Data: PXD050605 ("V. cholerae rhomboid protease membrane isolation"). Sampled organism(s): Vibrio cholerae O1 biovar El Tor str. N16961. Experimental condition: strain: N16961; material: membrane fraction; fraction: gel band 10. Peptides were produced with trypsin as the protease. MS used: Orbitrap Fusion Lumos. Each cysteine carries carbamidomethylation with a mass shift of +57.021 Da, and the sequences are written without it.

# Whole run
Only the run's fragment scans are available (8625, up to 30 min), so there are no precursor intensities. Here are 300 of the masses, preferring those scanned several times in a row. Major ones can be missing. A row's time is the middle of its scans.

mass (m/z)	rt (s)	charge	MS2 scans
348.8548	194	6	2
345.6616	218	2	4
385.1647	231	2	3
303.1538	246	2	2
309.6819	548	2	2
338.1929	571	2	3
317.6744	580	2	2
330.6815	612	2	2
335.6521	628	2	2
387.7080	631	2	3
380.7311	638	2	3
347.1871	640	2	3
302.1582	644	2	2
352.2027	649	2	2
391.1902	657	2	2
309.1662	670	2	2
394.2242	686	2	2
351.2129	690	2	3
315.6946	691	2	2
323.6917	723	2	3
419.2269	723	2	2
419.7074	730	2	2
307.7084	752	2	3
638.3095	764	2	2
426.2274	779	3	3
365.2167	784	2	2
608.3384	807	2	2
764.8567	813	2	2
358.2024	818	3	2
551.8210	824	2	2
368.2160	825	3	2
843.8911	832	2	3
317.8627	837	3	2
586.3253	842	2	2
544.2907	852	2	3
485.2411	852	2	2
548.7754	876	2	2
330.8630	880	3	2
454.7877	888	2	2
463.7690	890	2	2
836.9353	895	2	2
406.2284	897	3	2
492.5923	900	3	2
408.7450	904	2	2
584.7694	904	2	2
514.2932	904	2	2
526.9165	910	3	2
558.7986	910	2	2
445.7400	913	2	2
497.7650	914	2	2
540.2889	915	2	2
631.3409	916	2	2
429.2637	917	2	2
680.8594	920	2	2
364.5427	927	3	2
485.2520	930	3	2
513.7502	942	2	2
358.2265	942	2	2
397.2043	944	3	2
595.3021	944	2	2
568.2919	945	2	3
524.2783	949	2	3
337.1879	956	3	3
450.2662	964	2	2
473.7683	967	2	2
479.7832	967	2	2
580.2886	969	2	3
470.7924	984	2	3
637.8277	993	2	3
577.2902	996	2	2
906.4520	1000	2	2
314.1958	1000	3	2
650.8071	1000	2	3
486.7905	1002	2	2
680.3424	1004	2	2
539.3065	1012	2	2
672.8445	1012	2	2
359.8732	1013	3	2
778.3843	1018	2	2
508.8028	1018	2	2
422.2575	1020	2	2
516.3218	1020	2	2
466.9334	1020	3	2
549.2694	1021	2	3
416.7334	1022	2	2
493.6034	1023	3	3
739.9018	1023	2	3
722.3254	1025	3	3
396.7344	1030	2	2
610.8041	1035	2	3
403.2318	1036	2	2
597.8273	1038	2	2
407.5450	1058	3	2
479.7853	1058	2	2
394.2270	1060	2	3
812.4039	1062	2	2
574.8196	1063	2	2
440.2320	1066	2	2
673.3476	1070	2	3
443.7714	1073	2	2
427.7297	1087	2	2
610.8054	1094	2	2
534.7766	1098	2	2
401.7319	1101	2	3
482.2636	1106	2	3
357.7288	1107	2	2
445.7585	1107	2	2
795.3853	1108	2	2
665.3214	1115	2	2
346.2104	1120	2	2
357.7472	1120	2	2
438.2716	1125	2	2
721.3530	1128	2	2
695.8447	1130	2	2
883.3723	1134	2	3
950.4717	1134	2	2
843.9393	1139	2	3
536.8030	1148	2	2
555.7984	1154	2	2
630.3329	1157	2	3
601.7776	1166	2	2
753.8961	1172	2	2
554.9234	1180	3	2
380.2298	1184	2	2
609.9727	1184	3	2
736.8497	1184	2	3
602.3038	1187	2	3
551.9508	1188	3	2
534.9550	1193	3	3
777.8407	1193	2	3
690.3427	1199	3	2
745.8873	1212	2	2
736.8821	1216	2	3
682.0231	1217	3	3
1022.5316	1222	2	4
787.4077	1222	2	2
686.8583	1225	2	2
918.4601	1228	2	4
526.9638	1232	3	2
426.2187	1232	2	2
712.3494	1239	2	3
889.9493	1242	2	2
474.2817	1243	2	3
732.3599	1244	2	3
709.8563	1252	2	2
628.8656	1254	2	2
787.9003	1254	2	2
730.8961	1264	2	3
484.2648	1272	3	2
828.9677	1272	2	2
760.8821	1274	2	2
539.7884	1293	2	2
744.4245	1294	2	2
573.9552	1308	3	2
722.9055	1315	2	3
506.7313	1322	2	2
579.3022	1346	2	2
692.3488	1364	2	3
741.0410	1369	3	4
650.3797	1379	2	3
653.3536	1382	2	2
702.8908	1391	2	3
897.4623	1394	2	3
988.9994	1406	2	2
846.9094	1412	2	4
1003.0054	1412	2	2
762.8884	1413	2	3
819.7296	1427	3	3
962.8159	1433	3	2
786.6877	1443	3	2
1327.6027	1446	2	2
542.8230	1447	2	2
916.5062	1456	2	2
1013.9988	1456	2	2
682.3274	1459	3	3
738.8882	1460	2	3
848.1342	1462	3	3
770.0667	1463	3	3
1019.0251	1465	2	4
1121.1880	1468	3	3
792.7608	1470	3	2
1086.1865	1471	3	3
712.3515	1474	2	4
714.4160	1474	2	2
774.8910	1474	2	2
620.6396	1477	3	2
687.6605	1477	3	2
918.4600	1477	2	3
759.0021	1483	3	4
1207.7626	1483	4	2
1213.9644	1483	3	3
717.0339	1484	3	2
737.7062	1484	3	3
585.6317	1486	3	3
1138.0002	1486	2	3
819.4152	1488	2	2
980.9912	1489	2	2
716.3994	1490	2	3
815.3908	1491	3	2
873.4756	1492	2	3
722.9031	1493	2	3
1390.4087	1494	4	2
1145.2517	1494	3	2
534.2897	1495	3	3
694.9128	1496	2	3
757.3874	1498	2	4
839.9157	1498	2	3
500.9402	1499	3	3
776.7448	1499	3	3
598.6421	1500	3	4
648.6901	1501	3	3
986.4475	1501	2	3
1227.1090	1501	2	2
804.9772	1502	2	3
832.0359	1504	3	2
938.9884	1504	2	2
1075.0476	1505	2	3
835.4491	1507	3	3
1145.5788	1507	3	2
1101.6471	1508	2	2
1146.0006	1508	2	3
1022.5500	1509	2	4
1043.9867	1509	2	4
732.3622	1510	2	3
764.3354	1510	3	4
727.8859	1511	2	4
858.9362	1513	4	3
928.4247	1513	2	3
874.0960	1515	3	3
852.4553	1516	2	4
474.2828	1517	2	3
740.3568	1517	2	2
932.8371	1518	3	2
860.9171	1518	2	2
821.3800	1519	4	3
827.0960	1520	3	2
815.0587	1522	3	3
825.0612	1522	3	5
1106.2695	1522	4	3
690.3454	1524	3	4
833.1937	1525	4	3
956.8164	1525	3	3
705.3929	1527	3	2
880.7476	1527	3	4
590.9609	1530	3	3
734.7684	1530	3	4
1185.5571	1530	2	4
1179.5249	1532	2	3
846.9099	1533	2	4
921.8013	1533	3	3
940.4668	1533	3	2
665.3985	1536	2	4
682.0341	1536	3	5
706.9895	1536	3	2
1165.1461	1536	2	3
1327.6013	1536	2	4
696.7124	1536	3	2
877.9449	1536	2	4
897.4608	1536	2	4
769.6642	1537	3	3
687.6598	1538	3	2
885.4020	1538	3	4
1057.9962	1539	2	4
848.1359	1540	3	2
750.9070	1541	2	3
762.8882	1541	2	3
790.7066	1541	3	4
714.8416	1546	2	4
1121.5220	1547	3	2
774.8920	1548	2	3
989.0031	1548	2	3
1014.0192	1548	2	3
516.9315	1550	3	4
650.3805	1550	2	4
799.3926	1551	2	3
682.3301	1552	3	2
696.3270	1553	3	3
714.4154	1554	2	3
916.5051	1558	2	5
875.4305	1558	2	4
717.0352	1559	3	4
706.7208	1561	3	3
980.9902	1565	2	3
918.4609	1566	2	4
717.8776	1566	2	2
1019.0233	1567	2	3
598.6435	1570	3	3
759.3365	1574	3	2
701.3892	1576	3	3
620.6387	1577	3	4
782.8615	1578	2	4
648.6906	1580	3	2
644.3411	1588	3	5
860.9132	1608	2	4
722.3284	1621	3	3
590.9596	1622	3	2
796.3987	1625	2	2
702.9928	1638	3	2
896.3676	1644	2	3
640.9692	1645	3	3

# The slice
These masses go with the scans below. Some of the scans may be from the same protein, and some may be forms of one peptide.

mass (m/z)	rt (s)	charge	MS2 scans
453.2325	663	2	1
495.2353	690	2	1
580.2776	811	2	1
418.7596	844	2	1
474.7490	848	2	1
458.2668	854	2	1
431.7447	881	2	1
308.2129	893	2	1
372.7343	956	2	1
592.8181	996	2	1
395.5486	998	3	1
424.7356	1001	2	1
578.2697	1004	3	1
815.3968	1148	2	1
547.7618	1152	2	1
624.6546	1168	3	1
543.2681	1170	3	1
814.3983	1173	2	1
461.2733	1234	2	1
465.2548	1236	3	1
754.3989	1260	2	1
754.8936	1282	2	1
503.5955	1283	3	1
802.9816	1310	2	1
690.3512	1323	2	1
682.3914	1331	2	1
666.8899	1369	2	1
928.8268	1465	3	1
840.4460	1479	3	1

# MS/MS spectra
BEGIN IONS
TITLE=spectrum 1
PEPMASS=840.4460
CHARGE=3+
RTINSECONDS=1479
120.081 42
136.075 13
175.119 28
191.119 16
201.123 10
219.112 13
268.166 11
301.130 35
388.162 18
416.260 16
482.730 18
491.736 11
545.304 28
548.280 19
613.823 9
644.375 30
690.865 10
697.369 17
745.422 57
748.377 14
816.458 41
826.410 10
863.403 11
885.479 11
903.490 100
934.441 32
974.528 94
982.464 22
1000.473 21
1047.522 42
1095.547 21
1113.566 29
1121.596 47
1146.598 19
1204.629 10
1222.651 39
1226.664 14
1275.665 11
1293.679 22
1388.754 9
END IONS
Fragment annotation:
y1: 175.119
y3: 416.260
y4: 545.304
y5: 644.375
y6: 745.422
y7: 816.458
y8: 903.490
y9: 974.528
y10: 1121.596
y11: 1222.651
y12: 1293.679
b2: 301.130
b3: 388.162
b6: 697.369
b7: 826.410
b9: 1000.473
b10: 1113.566
b11²⁺: 613.823
y8-H2O: 885.479
y11-H2O: 1204.629
y12-H2O: 1275.665
y13-H2O: 1388.754
b9-H2O: 982.464
b9-H2O²⁺: 491.736
b10-H2O: 1095.547
b10-H2O²⁺: 548.280
b13-H2O²⁺: 690.865
int. SL: 201.123
imm. F: 120.081
imm. Y: 136.075
First choice: YHSPLVESSLLATFASATVEQLR
Conf.: very strong
Protein: Flagellar protein FliL (VC_2127, Q9KQ74)
Probably co-isolated: AFAGDAVIADNAAVMSR, charge 2, m/z 839.92; its peaks: b2 219.112, y7 748.377, y8 863.403, y9 934.441, y10 1047.522, y11 1146.598

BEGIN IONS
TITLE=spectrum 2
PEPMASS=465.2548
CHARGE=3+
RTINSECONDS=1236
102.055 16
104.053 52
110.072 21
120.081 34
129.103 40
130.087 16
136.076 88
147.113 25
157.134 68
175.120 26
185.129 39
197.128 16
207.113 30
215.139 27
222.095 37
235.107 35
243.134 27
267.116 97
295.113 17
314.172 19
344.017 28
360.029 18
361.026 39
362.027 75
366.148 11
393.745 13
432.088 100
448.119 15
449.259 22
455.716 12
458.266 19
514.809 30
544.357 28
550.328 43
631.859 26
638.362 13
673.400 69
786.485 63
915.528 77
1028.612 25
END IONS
Fragment annotation:
y1: 147.113
y4: 544.357
y5: 673.400
y6: 786.485
y6²⁺: 393.745
y7: 915.528
y7²⁺: 458.266
y8: 1028.612
y8²⁺: 514.809
y9²⁺: 550.328
y10²⁺: 631.859
b2: 295.113
b3: 366.148
y1-H2O: 129.103
y1-NH3: 130.087
y7-H2O²⁺: 449.259
a2: 267.116
int. AL-CO: 157.134
int. AL: 185.129
int. YA-CO: 207.113
int. LE-CO: 215.139
int. YA: 235.107
int. LE: 243.134
int. ALE: 314.172
imm. E: 102.055
imm. M: 104.053
imm. Y: 136.076
First choice: MYALEIEQLRK
Conf.: very strong
Protein: ABC transporter, ATP-binding protein (VC_0589, Q9KUD3)

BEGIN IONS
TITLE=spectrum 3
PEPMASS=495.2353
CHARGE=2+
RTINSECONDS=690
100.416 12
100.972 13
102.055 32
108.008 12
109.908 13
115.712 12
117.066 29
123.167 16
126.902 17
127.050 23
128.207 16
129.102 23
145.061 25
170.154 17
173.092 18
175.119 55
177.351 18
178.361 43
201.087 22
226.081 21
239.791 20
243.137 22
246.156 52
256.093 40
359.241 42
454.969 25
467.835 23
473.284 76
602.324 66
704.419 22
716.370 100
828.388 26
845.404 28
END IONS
Fragment annotation:
y1: 175.119
y2: 246.156
y3: 359.241
y4: 473.284
y5: 602.324
y6: 716.370
y7: 845.404
b2: 145.061
y7-NH3: 828.388
b2-H2O: 127.050
b3-H2O: 256.093
a2: 117.066
imm. E: 102.055
First choice: GSENENLAR
Conf.: very strong
Protein: Flagellar protein FliL (VC_2127, Q9KQ74)

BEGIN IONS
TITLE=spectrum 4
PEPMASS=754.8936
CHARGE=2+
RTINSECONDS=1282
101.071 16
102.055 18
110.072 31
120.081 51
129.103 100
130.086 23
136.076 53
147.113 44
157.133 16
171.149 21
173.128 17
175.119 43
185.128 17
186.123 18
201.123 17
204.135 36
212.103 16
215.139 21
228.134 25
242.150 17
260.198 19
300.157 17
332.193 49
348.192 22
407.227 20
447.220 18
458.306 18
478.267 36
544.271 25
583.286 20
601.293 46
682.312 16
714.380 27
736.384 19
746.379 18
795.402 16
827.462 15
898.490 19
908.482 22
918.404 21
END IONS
Fragment annotation:
y1: 147.113
y2: 204.135
y4: 332.193
y5: 447.220
y6: 544.271
y7: 601.293
y8: 714.380
y9: 827.462
y10: 898.490
b2: 186.123
b6: 682.312
b7: 795.402
b8: 908.482
y1-H2O: 129.103
y1-NH3: 130.086
precursor-NH3²⁺: 746.379
int. AL-CO: 157.133
int. AL: 185.128
int. YAL: 348.192
imm. F: 120.081
imm. Y: 136.076
First choice: KGDFYALLGPN[+0.9840]GAGK
Conf.: very strong
Protein: ABC transporter, ATP-binding protein (VC_0589, Q9KUD3)

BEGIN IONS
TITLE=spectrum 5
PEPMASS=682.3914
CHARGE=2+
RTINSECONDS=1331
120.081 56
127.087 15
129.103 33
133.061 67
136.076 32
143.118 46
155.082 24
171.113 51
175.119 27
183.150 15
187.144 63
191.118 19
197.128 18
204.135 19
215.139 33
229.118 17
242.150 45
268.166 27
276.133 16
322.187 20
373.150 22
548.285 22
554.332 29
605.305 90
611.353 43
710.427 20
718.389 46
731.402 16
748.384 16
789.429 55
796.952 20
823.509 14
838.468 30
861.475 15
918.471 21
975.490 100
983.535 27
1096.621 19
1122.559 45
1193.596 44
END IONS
Fragment annotation:
y2: 204.135
y6: 554.332
y7: 611.353
y8: 710.427
y9: 823.509
y10: 983.535
y11: 1096.621
b2: 155.082
b3: 268.166
y1-H2O: 129.103
a2: 127.087
First choice: GPILCLVGPPGVGK
Conf.: very strong
Protein: Lon protease (lon, Q9KQS8)

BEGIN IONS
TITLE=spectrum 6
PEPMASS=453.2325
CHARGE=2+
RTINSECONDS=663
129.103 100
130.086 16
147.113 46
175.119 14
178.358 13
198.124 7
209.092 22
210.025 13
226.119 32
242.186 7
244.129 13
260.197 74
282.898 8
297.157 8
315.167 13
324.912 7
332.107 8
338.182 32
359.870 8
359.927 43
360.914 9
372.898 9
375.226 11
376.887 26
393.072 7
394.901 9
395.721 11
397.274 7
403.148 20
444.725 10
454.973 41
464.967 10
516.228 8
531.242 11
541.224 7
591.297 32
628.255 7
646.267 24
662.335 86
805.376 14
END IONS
Fragment annotation:
y1: 147.113
y2: 260.197
y3: 375.226
y5: 591.297
y6: 662.335
y7²⁺: 395.721
b2: 244.129
b3: 315.167
b5: 531.242
b6: 646.267
y1-H2O: 129.103
y1-NH3: 130.086
y2-H2O: 242.186
b2-H2O: 226.119
b3-H2O: 297.157
b6-H2O: 628.255
precursor-NH3²⁺: 444.725
int. TDD: 332.107
int. ATDD: 403.148
First choice: DKATDDIK
Conf.: very strong
Protein: Flagellar protein FliL (VC_2127, Q9KQ74)

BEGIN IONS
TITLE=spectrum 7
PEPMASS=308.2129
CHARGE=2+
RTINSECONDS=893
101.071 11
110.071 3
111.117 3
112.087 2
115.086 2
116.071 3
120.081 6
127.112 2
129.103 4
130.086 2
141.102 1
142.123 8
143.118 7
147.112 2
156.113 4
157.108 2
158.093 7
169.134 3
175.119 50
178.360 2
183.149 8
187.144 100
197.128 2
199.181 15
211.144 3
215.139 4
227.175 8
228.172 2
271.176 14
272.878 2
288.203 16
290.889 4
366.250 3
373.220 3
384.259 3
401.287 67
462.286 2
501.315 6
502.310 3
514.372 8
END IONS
Fragment annotation: nothing assigned
First choice: no reliable match

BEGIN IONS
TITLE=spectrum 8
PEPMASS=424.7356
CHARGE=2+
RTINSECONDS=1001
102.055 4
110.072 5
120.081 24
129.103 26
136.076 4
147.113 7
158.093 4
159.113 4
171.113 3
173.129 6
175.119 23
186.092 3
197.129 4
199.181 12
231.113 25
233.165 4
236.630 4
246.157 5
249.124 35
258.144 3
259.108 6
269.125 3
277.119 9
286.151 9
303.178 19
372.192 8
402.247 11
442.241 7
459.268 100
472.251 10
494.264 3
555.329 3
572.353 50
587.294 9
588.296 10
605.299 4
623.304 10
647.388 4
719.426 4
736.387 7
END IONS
Fragment annotation:
y1: 175.119
y2: 303.178
y3: 402.247
y4: 459.268
y5: 572.353
y6: 719.426
b2: 277.119
y1-NH3: 158.093
y2-NH3: 286.151
y4-NH3: 442.241
y5-NH3: 555.329
b2-H2O: 259.108
b3-H2O: 372.192
a1: 102.055
a2: 249.124
int. LG: 171.113
imm. F: 120.081
First choice: EFLGVQR
Conf.: very strong
Protein: Lon protease (lon, Q9KQS8)

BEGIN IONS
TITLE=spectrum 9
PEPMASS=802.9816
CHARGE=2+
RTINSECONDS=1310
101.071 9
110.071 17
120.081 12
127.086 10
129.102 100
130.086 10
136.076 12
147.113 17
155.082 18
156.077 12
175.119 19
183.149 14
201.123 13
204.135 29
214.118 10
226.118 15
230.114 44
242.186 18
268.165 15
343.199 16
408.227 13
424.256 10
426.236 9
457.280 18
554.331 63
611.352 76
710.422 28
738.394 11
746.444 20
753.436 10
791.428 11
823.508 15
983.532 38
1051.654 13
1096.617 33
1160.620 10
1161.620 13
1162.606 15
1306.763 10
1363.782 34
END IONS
Against scan 5, this peptide measures about 241.18 Da heavier. Shared peaks include that scan's y2, y6, y7, y8, y9, y10 and y11.
Fragment annotation:
y1: 147.113
y2: 204.135
y5: 457.280
y6: 554.331
y7: 611.352
y8: 710.422
y9: 823.508
y10: 983.532
y11: 1096.617
y13: 1306.763
y14: 1363.782
y15²⁺: 746.444
b2: 242.186
b10: 1051.654
y1-H2O: 129.102
y1-NH3: 130.086
y4-NH3: 343.199
int. GP-CO: 127.086
int. GP: 155.082
int. GVG: 214.118
int. GPI: 268.165
int. PPGVG: 408.227
First choice: LKGPILCLVGPPGVGK
Conf.: very strong
Protein: Lon protease (lon, Q9KQS8)

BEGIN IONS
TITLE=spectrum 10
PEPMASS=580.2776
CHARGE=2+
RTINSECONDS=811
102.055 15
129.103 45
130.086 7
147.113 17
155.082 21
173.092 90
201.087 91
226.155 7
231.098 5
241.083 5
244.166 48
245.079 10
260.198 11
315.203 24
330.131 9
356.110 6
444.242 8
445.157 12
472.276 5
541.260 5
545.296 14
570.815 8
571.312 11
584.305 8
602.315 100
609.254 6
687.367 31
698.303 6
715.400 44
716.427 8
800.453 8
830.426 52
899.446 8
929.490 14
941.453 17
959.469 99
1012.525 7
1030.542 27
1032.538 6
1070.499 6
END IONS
Fragment annotation:
y1: 147.113
y2: 244.166
y3: 315.203
y4: 444.242
y5: 545.296
y6: 602.315
y7: 715.400
y8: 830.426
y9: 959.469
b2: 201.087
b3: 330.131
b4: 445.157
y1-H2O: 129.103
y1-NH3: 130.086
y2-H2O: 226.155
y6-H2O: 584.305
y9-H2O: 941.453
y10-H2O: 1070.499
b7-H2O: 698.303
a2: 173.092
int. TE: 231.098
int. ED: 245.079
imm. E: 102.055
First choice: AEEDLGTEAPK
Conf.: very strong
Protein: Flagellar protein FliL (VC_2127, Q9KQ74)

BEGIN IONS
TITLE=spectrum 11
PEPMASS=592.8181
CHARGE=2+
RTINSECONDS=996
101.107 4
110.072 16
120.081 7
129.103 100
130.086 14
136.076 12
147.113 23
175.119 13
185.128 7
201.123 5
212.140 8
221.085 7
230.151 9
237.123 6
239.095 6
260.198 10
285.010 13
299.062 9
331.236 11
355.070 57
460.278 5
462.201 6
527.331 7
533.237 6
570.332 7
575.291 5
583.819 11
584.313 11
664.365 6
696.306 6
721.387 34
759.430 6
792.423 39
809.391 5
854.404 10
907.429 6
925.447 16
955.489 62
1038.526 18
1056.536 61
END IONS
Fragment annotation:
y1: 147.113
y2: 260.198
y3: 331.236
y4: 460.278
y6: 664.365
y7: 721.387
y8: 792.423
y9: 955.489
y10: 1056.536
b2: 230.151
b8: 854.404
b9: 925.447
b10: 1038.526
y1-H2O: 129.103
y1-NH3: 130.086
b2-H2O: 212.140
b9-H2O: 907.429
a1: 101.107
precursor-H2O²⁺: 583.819
precursor-NH3²⁺: 584.313
int. AL: 185.128
imm. F: 120.081
imm. Y: 136.076
First choice: KTYAGGFEALK
Conf.: very strong
Protein: ABC transporter, ATP-binding protein (VC_0589, Q9KUD3)

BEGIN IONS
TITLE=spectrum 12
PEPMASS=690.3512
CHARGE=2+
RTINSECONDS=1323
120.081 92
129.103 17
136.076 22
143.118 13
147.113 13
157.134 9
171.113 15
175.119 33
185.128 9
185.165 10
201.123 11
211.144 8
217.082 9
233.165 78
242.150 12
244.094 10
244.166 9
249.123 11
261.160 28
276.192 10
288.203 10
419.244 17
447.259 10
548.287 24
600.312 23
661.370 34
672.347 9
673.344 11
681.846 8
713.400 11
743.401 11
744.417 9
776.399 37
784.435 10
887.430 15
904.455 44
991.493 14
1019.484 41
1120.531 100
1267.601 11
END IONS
Fragment annotation:
y1: 147.113
y7: 600.312
y8: 713.400
y1-H2O: 129.103
precursor-NH3²⁺: 681.846
imm. F: 120.081
imm. Y: 136.076
First choice: GDFYALLGPNGAGK
Conf.: weak
Protein: ABC transporter, ATP-binding protein (VC_0589, Q9KUD3), if the peptide is right

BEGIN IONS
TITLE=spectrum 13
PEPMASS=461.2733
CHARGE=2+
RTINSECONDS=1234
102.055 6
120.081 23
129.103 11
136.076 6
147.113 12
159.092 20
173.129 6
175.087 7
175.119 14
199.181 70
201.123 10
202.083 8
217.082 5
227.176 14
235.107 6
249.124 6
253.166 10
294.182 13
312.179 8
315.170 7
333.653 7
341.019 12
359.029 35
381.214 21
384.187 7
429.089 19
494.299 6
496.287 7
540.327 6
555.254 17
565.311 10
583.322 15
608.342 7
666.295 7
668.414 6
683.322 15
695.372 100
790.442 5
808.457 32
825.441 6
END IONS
Fragment annotation:
y1: 147.113
y2: 294.182
y3: 381.214
y4: 494.299
y5: 608.342
y6: 695.372
y7: 808.457
b2: 227.176
y1-H2O: 129.103
y7-H2O: 790.442
a2: 199.181
int. LS-CO: 173.129
int. LS: 201.123
int. SN: 202.083
int. SF: 235.107
imm. F: 120.081
First choice: LLSNLSFK
Conf.: very strong
Protein: 3-ketoacyl-CoA thiolase (fadI, Q9KT59)

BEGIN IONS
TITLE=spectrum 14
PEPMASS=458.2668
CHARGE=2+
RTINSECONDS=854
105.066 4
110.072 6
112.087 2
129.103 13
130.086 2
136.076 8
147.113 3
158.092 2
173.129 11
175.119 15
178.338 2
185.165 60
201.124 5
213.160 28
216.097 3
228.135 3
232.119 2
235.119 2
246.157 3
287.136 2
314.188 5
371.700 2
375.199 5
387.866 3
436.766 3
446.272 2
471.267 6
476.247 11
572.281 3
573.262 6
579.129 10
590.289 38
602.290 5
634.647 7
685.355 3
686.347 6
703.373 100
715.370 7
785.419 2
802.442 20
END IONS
Fragment annotation:
y1: 175.119
y3: 375.199
y4: 476.247
y5: 590.289
y6: 703.373
y7: 802.442
b2: 213.160
y1-NH3: 158.092
y2-NH3: 287.136
y5-H2O: 572.281
y5-NH3: 573.262
y6-NH3: 686.347
y7-NH3: 785.419
a2: 185.165
int. NT: 216.097
int. IN: 228.135
imm. R-NH3: 112.087
First choice: IVINTAER
Conf.: very strong
Protein: Elongation factor P-like protein (VC_1209, Q9KSP7)

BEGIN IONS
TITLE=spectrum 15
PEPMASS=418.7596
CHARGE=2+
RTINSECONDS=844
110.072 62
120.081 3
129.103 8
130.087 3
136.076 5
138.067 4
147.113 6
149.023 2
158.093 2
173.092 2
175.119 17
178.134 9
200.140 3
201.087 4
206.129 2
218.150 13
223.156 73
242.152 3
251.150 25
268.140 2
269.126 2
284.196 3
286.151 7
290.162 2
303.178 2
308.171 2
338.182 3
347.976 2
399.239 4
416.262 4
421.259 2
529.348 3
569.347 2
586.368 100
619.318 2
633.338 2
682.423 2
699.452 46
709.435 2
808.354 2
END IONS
Fragment annotation:
y1: 175.119
y2: 303.178
y3: 416.262
y4: 529.348
y5: 586.368
y6: 699.452
b2: 251.150
b3: 308.171
b4: 421.259
y1-NH3: 158.093
y2-NH3: 286.151
y3-NH3: 399.239
y5-NH3: 569.347
y6-NH3: 682.423
b3-H2O: 290.162
a2: 223.156
int. IQ: 242.152
int. IGI: 284.196
imm. H: 110.072
First choice: HIGIIQR
Conf.: very strong
Protein: ABC transporter, ATP-binding protein (VC_0589, Q9KUD3)

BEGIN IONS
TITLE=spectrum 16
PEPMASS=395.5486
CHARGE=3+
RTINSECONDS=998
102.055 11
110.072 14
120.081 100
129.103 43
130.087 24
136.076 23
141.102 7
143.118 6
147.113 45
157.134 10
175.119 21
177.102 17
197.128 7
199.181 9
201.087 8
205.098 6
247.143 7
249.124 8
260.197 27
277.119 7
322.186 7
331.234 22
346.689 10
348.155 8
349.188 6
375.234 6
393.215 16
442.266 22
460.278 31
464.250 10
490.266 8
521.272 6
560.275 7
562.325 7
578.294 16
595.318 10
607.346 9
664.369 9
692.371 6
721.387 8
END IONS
The same neutral mass as scan 11, at another charge and at about the same time. The peaks in common include scan 11's y1, y2, y3, y4, y6 and y7.
Fragment annotation:
y1: 147.113
y2: 260.197
y3: 331.234
y4: 460.278
y5: 607.346
y6: 664.369
y7: 721.387
b3: 393.215
b4: 464.250
b5: 521.272
b6: 578.294
y1-H2O: 129.103
y1-NH3: 130.087
y4-H2O: 442.266
int. GF-CO: 177.102
int. EA: 201.087
int. GF: 205.098
int. FE-CO: 249.124
int. FE: 277.119
int. FEA: 348.155
imm. E: 102.055
imm. F: 120.081
imm. Y: 136.076
First choice: KTYAGGFEALK
Conf.: very strong
Protein: ABC transporter, ATP-binding protein (VC_0589, Q9KUD3)

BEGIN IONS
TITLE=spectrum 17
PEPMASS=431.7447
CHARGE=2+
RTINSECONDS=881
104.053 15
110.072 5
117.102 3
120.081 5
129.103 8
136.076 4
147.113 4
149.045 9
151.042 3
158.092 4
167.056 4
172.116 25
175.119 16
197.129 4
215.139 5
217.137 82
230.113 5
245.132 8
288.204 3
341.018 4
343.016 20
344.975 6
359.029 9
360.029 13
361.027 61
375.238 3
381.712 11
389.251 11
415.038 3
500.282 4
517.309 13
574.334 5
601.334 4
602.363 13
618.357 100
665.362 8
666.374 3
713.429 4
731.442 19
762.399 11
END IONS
Fragment annotation:
y1: 175.119
y2: 288.204
y3: 389.251
y4: 517.309
y5: 618.357
y6: 731.442
b2: 245.132
y1-NH3: 158.092
y4-NH3: 500.282
y5-NH3: 601.334
y6-H2O: 713.429
a2: 217.137
int. IT-H2O: 197.129
int. IT: 215.139
int. TQ: 230.113
imm. M: 104.053
First choice: MITQTLR
Conf.: very strong
Protein: 3-ketoacyl-CoA thiolase (fadI, Q9KT59)

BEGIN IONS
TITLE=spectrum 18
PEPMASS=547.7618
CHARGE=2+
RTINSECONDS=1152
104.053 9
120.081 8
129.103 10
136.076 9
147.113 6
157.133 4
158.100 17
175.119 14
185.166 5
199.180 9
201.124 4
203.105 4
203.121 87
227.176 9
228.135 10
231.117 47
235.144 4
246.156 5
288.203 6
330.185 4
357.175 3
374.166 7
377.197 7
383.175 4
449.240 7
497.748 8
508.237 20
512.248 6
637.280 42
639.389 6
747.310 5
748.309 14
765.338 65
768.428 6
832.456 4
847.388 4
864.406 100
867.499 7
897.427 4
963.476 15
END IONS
Fragment annotation:
y1: 175.119
y2: 246.156
y3: 377.197
y4: 508.237
y5: 637.280
y6: 765.338
y6²⁺: 383.175
y7: 864.406
y8: 963.476
b2: 231.117
b3: 330.185
y6-NH3: 748.309
y6-H2O²⁺: 374.166
y7-NH3: 847.388
a2: 203.121
int. VQ: 228.135
int. VQE: 357.175
imm. M: 104.053
First choice: MVVQEMMAR
Conf.: very strong
Protein: 3-ketoacyl-CoA thiolase (fadI, Q9KT59)

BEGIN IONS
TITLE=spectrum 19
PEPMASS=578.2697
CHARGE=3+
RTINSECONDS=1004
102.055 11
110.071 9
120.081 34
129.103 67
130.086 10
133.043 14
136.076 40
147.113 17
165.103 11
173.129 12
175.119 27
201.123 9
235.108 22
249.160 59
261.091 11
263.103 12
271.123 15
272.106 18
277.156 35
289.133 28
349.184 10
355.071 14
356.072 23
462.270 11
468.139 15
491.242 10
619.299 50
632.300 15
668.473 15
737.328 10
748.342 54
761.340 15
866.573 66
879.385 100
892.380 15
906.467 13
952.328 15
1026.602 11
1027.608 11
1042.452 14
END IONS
Fragment annotation: nothing assigned
First choice: unidentified

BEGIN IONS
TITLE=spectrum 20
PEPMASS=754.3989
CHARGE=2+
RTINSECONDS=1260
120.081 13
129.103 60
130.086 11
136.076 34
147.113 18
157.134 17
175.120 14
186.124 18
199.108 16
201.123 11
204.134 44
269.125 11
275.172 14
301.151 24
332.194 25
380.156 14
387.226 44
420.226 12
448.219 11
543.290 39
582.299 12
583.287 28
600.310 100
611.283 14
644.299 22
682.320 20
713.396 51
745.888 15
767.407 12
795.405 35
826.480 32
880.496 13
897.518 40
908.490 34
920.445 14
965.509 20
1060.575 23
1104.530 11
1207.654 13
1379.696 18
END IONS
Relative to scan 4, the neutral mass is about 0.99 Da lighter. The peaks in common include scan 4's b2, b6, b7, b8, y1, y2 and y4. Moved by the same mass: scan 4's y6 to 543.290, y7 to 600.310, y8 to 713.396, y9 to 826.480, y10 to 897.518.
Fragment annotation:
y1: 147.113
y2: 204.134
y3: 275.172
y4: 332.194
y6: 543.290
y7: 600.310
y8: 713.396
y9: 826.480
y10: 897.518
y11: 1060.575
y12: 1207.654
y14: 1379.696
b2: 186.124
b3: 301.151
b4: 448.219
b5: 611.283
b6: 682.320
b7: 795.405
b8: 908.490
b9: 965.509
y1-H2O: 129.103
y1-NH3: 130.086
y7-NH3: 583.287
y10-NH3: 880.496
a4: 420.226
a7: 767.407
precursor-NH3²⁺: 745.888
int. GPN: 269.125
imm. F: 120.081
imm. Y: 136.076
First choice: KGDFYALLGPNGAGK
Conf.: very strong
Protein: ABC transporter, ATP-binding protein (VC_0589, Q9KUD3)

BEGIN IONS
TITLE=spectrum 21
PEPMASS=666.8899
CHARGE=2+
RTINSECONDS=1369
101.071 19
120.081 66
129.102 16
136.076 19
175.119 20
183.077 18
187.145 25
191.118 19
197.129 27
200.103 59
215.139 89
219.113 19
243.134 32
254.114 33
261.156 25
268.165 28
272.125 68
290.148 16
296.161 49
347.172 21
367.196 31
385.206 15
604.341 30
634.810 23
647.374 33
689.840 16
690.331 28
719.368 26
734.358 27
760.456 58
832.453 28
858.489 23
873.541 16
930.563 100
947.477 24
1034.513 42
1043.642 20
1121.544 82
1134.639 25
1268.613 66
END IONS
Fragment annotation:
y2: 261.156
y6: 647.374
y7: 760.456
y8: 873.541
y9: 930.563
y10: 1043.642
y1-H2O: 129.102
b3-H2O: 272.125
b4-H2O: 385.206
First choice: STTIGIISSLVNK
Conf.: very strong
Protein: ABC transporter, ATP-binding protein (VC_0589, Q9KUD3)
Probably co-isolated: ELAAFAQFSSDLDEATKR, charge 3, m/z 667.00; its peaks: y1 175.119, b2 243.134, y5 604.341, y6 719.368, y7 832.453, y8 947.477, y9 1034.513, y10 1121.544, y11 1268.613

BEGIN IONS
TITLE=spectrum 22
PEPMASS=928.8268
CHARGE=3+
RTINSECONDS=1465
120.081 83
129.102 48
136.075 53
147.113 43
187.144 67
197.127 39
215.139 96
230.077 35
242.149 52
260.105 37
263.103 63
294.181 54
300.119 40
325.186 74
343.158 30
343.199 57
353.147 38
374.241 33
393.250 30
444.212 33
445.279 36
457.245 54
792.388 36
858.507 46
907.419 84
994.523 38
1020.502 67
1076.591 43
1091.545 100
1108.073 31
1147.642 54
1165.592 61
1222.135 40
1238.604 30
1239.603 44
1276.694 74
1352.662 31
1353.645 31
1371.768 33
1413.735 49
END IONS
Fragment annotation:
y1: 147.113
y3: 374.241
y4: 445.279
y8: 858.507
y10: 1076.591
y11: 1147.642
y12: 1276.694
y13: 1413.735
y20²⁺: 1108.073
b3: 242.149
b4: 343.199
y1-H2O: 129.102
b4-H2O: 325.186
int. LND: 343.158
imm. F: 120.081
First choice: AGITLNDLTLIDMHEAFAAQTLANLK
Conf.: strong
Protein: 3-ketoacyl-CoA thiolase (fadI, Q9KT59)

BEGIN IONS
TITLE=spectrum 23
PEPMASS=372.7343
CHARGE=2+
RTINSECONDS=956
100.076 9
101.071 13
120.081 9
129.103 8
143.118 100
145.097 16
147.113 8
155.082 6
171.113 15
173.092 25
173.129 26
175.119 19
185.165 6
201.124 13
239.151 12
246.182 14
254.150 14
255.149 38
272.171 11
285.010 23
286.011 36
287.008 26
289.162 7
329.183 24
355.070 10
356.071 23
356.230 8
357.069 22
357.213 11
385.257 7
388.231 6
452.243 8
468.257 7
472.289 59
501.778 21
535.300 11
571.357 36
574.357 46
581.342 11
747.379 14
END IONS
Fragment annotation: nothing assigned
First choice: unidentified

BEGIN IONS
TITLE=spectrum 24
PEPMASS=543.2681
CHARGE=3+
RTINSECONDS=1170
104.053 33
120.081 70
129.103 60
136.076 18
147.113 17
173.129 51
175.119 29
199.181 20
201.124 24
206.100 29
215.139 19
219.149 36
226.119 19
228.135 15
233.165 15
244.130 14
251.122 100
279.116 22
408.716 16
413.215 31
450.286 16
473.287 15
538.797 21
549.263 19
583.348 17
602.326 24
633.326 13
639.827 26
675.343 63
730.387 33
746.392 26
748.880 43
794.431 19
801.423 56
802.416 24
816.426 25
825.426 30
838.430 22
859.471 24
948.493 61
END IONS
Fragment annotation:
y1: 175.119
y4: 473.287
y5: 602.326
y6: 730.387
y7: 801.423
y8: 948.493
y9²⁺: 538.797
y11²⁺: 639.827
y12²⁺: 675.343
y13²⁺: 748.880
b2: 279.116
a2: 251.122
int. DK: 244.130
imm. M: 104.053
imm. F: 120.081
First choice: MFASDKFAQEQLGR
Conf.: very strong
Protein: 3-ketoacyl-CoA thiolase (fadI, Q9KT59)

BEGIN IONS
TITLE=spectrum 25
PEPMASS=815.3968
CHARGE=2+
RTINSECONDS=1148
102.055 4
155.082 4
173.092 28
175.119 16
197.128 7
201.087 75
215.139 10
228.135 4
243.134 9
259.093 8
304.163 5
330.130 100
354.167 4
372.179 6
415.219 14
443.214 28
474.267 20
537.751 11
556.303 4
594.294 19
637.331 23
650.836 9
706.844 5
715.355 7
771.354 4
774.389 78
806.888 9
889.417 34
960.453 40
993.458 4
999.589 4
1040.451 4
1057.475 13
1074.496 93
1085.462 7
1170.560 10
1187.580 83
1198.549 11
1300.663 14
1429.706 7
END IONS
Fragment annotation:
y1: 175.119
y2: 304.163
y4: 474.267
y5: 637.331
y6: 774.389
y7: 889.417
y8: 960.453
y9: 1074.496
y9²⁺: 537.751
y10: 1187.580
y10²⁺: 594.294
y11: 1300.663
y11²⁺: 650.836
y12: 1429.706
y12²⁺: 715.355
b2: 201.087
b3: 330.130
b4: 443.214
b5: 556.303
b9: 993.458
y9-NH3: 1057.475
y10-NH3: 1170.560
y12-NH3²⁺: 706.844
a2: 173.092
a4: 415.219
precursor-NH3²⁺: 806.888
int. EI-CO: 215.139
int. LN: 228.135
int. EI: 243.134
int. EE: 259.093
int. EEI-H2O: 354.167
int. EEI: 372.179
imm. E: 102.055
First choice: AEEILNADHYGLER
Conf.: very strong
Protein: Lon protease (lon, Q9KQS8)

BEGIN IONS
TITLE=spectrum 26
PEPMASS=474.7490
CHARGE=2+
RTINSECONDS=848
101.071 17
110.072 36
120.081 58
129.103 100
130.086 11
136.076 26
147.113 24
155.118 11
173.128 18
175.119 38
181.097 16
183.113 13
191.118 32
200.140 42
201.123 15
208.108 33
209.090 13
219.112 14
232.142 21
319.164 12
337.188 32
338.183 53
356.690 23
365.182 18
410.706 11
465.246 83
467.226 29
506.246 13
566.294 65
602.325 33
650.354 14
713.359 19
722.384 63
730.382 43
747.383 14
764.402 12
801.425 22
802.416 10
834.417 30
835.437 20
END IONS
Compared with scan 24, the neutral mass is about 679.30 Da lighter. The peaks in common include scan 24's y1, y5, y6 and y7.
Fragment annotation:
y1: 175.119
y2: 232.142
y5: 602.325
y6: 730.382
y7: 801.425
b2: 219.112
y6-NH3: 713.359
y6-H2O²⁺: 356.690
a2: 191.118
imm. Q: 101.071
imm. F: 120.081
First choice: FAQEQLGR
Conf.: very strong
Protein: 3-ketoacyl-CoA thiolase (fadI, Q9KT59)

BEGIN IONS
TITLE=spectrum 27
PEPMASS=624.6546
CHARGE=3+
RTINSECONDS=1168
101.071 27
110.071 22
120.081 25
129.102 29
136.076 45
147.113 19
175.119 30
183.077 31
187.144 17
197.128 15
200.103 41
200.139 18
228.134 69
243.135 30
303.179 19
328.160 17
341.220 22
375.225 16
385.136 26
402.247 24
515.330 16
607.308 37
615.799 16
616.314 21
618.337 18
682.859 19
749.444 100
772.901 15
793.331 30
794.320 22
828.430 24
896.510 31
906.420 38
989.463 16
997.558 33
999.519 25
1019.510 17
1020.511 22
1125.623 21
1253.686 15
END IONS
Fragment annotation:
y1: 175.119
y3: 402.247
y4: 515.330
y6: 749.444
y6²⁺: 375.225
y7: 896.510
y8: 997.558
y9: 1125.623
y10: 1253.686
y12²⁺: 772.901
b2: 200.103
b3: 328.160
y10-H2O²⁺: 618.337
y11-NH3²⁺: 682.859
b2-NH3: 183.077
int. LN-CO: 200.139
int. LN: 228.134
int. ILN: 341.220
imm. Q: 101.071
imm. H: 110.071
imm. F: 120.081
imm. Y: 136.076
First choice: AQQYQQQTFPHILNR
Conf.: very strong
Protein: Membrane-bound lytic murein transglycosylase A (mltA, Q9KPQ4)

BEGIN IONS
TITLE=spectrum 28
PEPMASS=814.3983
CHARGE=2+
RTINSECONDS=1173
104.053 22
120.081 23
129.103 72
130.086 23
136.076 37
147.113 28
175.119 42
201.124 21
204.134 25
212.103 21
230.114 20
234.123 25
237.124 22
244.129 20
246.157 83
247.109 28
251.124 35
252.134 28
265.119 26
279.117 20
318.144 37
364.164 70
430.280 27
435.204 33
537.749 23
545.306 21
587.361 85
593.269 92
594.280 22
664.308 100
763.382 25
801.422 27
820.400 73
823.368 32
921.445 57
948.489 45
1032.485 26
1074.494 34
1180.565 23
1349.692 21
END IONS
Same neutral mass as scan 24, at another charge and at about the same time. Shared peaks include scan 24's b2, y1, y7 and y8.
Fragment annotation:
y1: 175.119
y7: 801.422
y8: 948.489
y12: 1349.692
b2: 279.117
a2: 251.124
imm. M: 104.053
imm. F: 120.081
First choice: MFASDKFAQEQLGR
Conf.: strong
Protein: 3-ketoacyl-CoA thiolase (fadI, Q9KT59)

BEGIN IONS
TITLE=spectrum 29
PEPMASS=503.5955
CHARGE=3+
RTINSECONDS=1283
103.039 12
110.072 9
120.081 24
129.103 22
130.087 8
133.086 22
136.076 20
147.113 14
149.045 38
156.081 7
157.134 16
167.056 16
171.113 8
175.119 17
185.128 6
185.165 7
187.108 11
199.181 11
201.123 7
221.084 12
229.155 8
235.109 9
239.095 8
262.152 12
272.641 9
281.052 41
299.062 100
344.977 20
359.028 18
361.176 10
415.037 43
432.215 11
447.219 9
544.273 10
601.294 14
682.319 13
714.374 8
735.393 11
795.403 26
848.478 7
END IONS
Same neutral mass as scan 4, at another charge and at about the same time. The peaks in common include scan 4's b6, b7, y1, y5, y6, y7 and y8.
Fragment annotation:
y1: 147.113
y5: 447.219
y6: 544.273
y6²⁺: 272.641
y7: 601.294
y8: 714.374
b6: 682.319
b7: 795.403
y1-H2O: 129.103
y1-NH3: 130.087
y2-NH3: 187.108
imm. F: 120.081
imm. Y: 136.076
First choice: KGDFYALLGPN[+0.9840]GAGK
Conf.: strong
Protein: ABC transporter, ATP-binding protein (VC_0589, Q9KUD3)

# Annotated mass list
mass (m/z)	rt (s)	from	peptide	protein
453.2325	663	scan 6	DKATDDIK	Flagellar protein FliL (Q9KQ74)
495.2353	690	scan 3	GSENENLAR	Flagellar protein FliL (Q9KQ74)
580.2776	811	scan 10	AEEDLGTEAPK	Flagellar protein FliL (Q9KQ74)
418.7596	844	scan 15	HIGIIQR	ABC transporter, ATP-binding protein (Q9KUD3)
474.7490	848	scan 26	FAQEQLGR	fadI
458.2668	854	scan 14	IVINTAER	VC_1209
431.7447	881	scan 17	MITQTLR	fadI
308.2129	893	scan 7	unassigned	-
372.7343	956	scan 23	unassigned	-
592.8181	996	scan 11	KTYAGGFEALK	ABC transporter, ATP-binding protein (Q9KUD3)
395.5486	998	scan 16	KTYAGGFEALK	ABC transporter, ATP-binding protein (Q9KUD3)
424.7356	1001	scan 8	EFLGVQR	lon
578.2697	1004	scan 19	unassigned	-
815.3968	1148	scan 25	AEEILNADHYGLER	lon
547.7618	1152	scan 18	MVVQEMMAR	fadI
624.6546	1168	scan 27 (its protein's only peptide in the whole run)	AQQYQQQTFPHILNR	mltA (rests on one peptide)
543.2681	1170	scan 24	MFASDKFAQEQLGR	fadI
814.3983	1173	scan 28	MFASDKFAQEQLGR	fadI
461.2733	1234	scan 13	LLSNLSFK	fadI
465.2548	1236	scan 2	MYALEIEQLRK	ABC transporter, ATP-binding protein (Q9KUD3)
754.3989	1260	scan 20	KGDFYALLGPNGAGK	ABC transporter, ATP-binding protein (Q9KUD3)
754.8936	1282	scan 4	KGDFYALLGPN[+0.9840]GAGK	ABC transporter, ATP-binding protein (Q9KUD3)
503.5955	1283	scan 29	KGDFYALLGPN[+0.9840]GAGK	ABC transporter, ATP-binding protein (Q9KUD3)
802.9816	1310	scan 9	LKGPILCLVGPPGVGK	lon
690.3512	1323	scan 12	GDFYALLGPNGAGK (uncertain)	ABC transporter, ATP-binding protein (Q9KUD3), if the peptide is right
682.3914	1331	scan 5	GPILCLVGPPGVGK	lon
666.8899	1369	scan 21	STTIGIISSLVNK	ABC transporter, ATP-binding protein (Q9KUD3)
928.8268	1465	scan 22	AGITLNDLTLIDMHEAFAAQTLANLK	fadI
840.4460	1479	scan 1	YHSPLVESSLLATFASATVEQLR	Flagellar protein FliL (Q9KQ74)

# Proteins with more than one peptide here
- Scans 1, 3, 6 and 10: 4 peptides of Flagellar protein FliL (VC_2127, Q9KQ74). These scans cover residues 2-12, 96-127 and 137-144 of its 167 residues.
- Scans 2, 4, 11, 15, 16, 20, 21 and 29: 5 peptides of ABC transporter, ATP-binding protein (VC_0589, Q9KUD3). These scans cover residues 1-21, 29-56 and 204-210 of its 305 residues. Scan 12 may belong here too.
- Scans 5, 8, 9 and 25: 4 peptides of Lon protease (lon, Q9KQS8). These scans cover residues 315-328, 346-361 and 576-582 of its 786 residues.
- Scans 13, 17, 18, 22, 24, 26 and 28: 6 peptides of 3-ketoacyl-CoA thiolase (fadI, Q9KT59). These scans cover residues 42-50, 158-165, 329-368 and 400-406 of its 435 residues.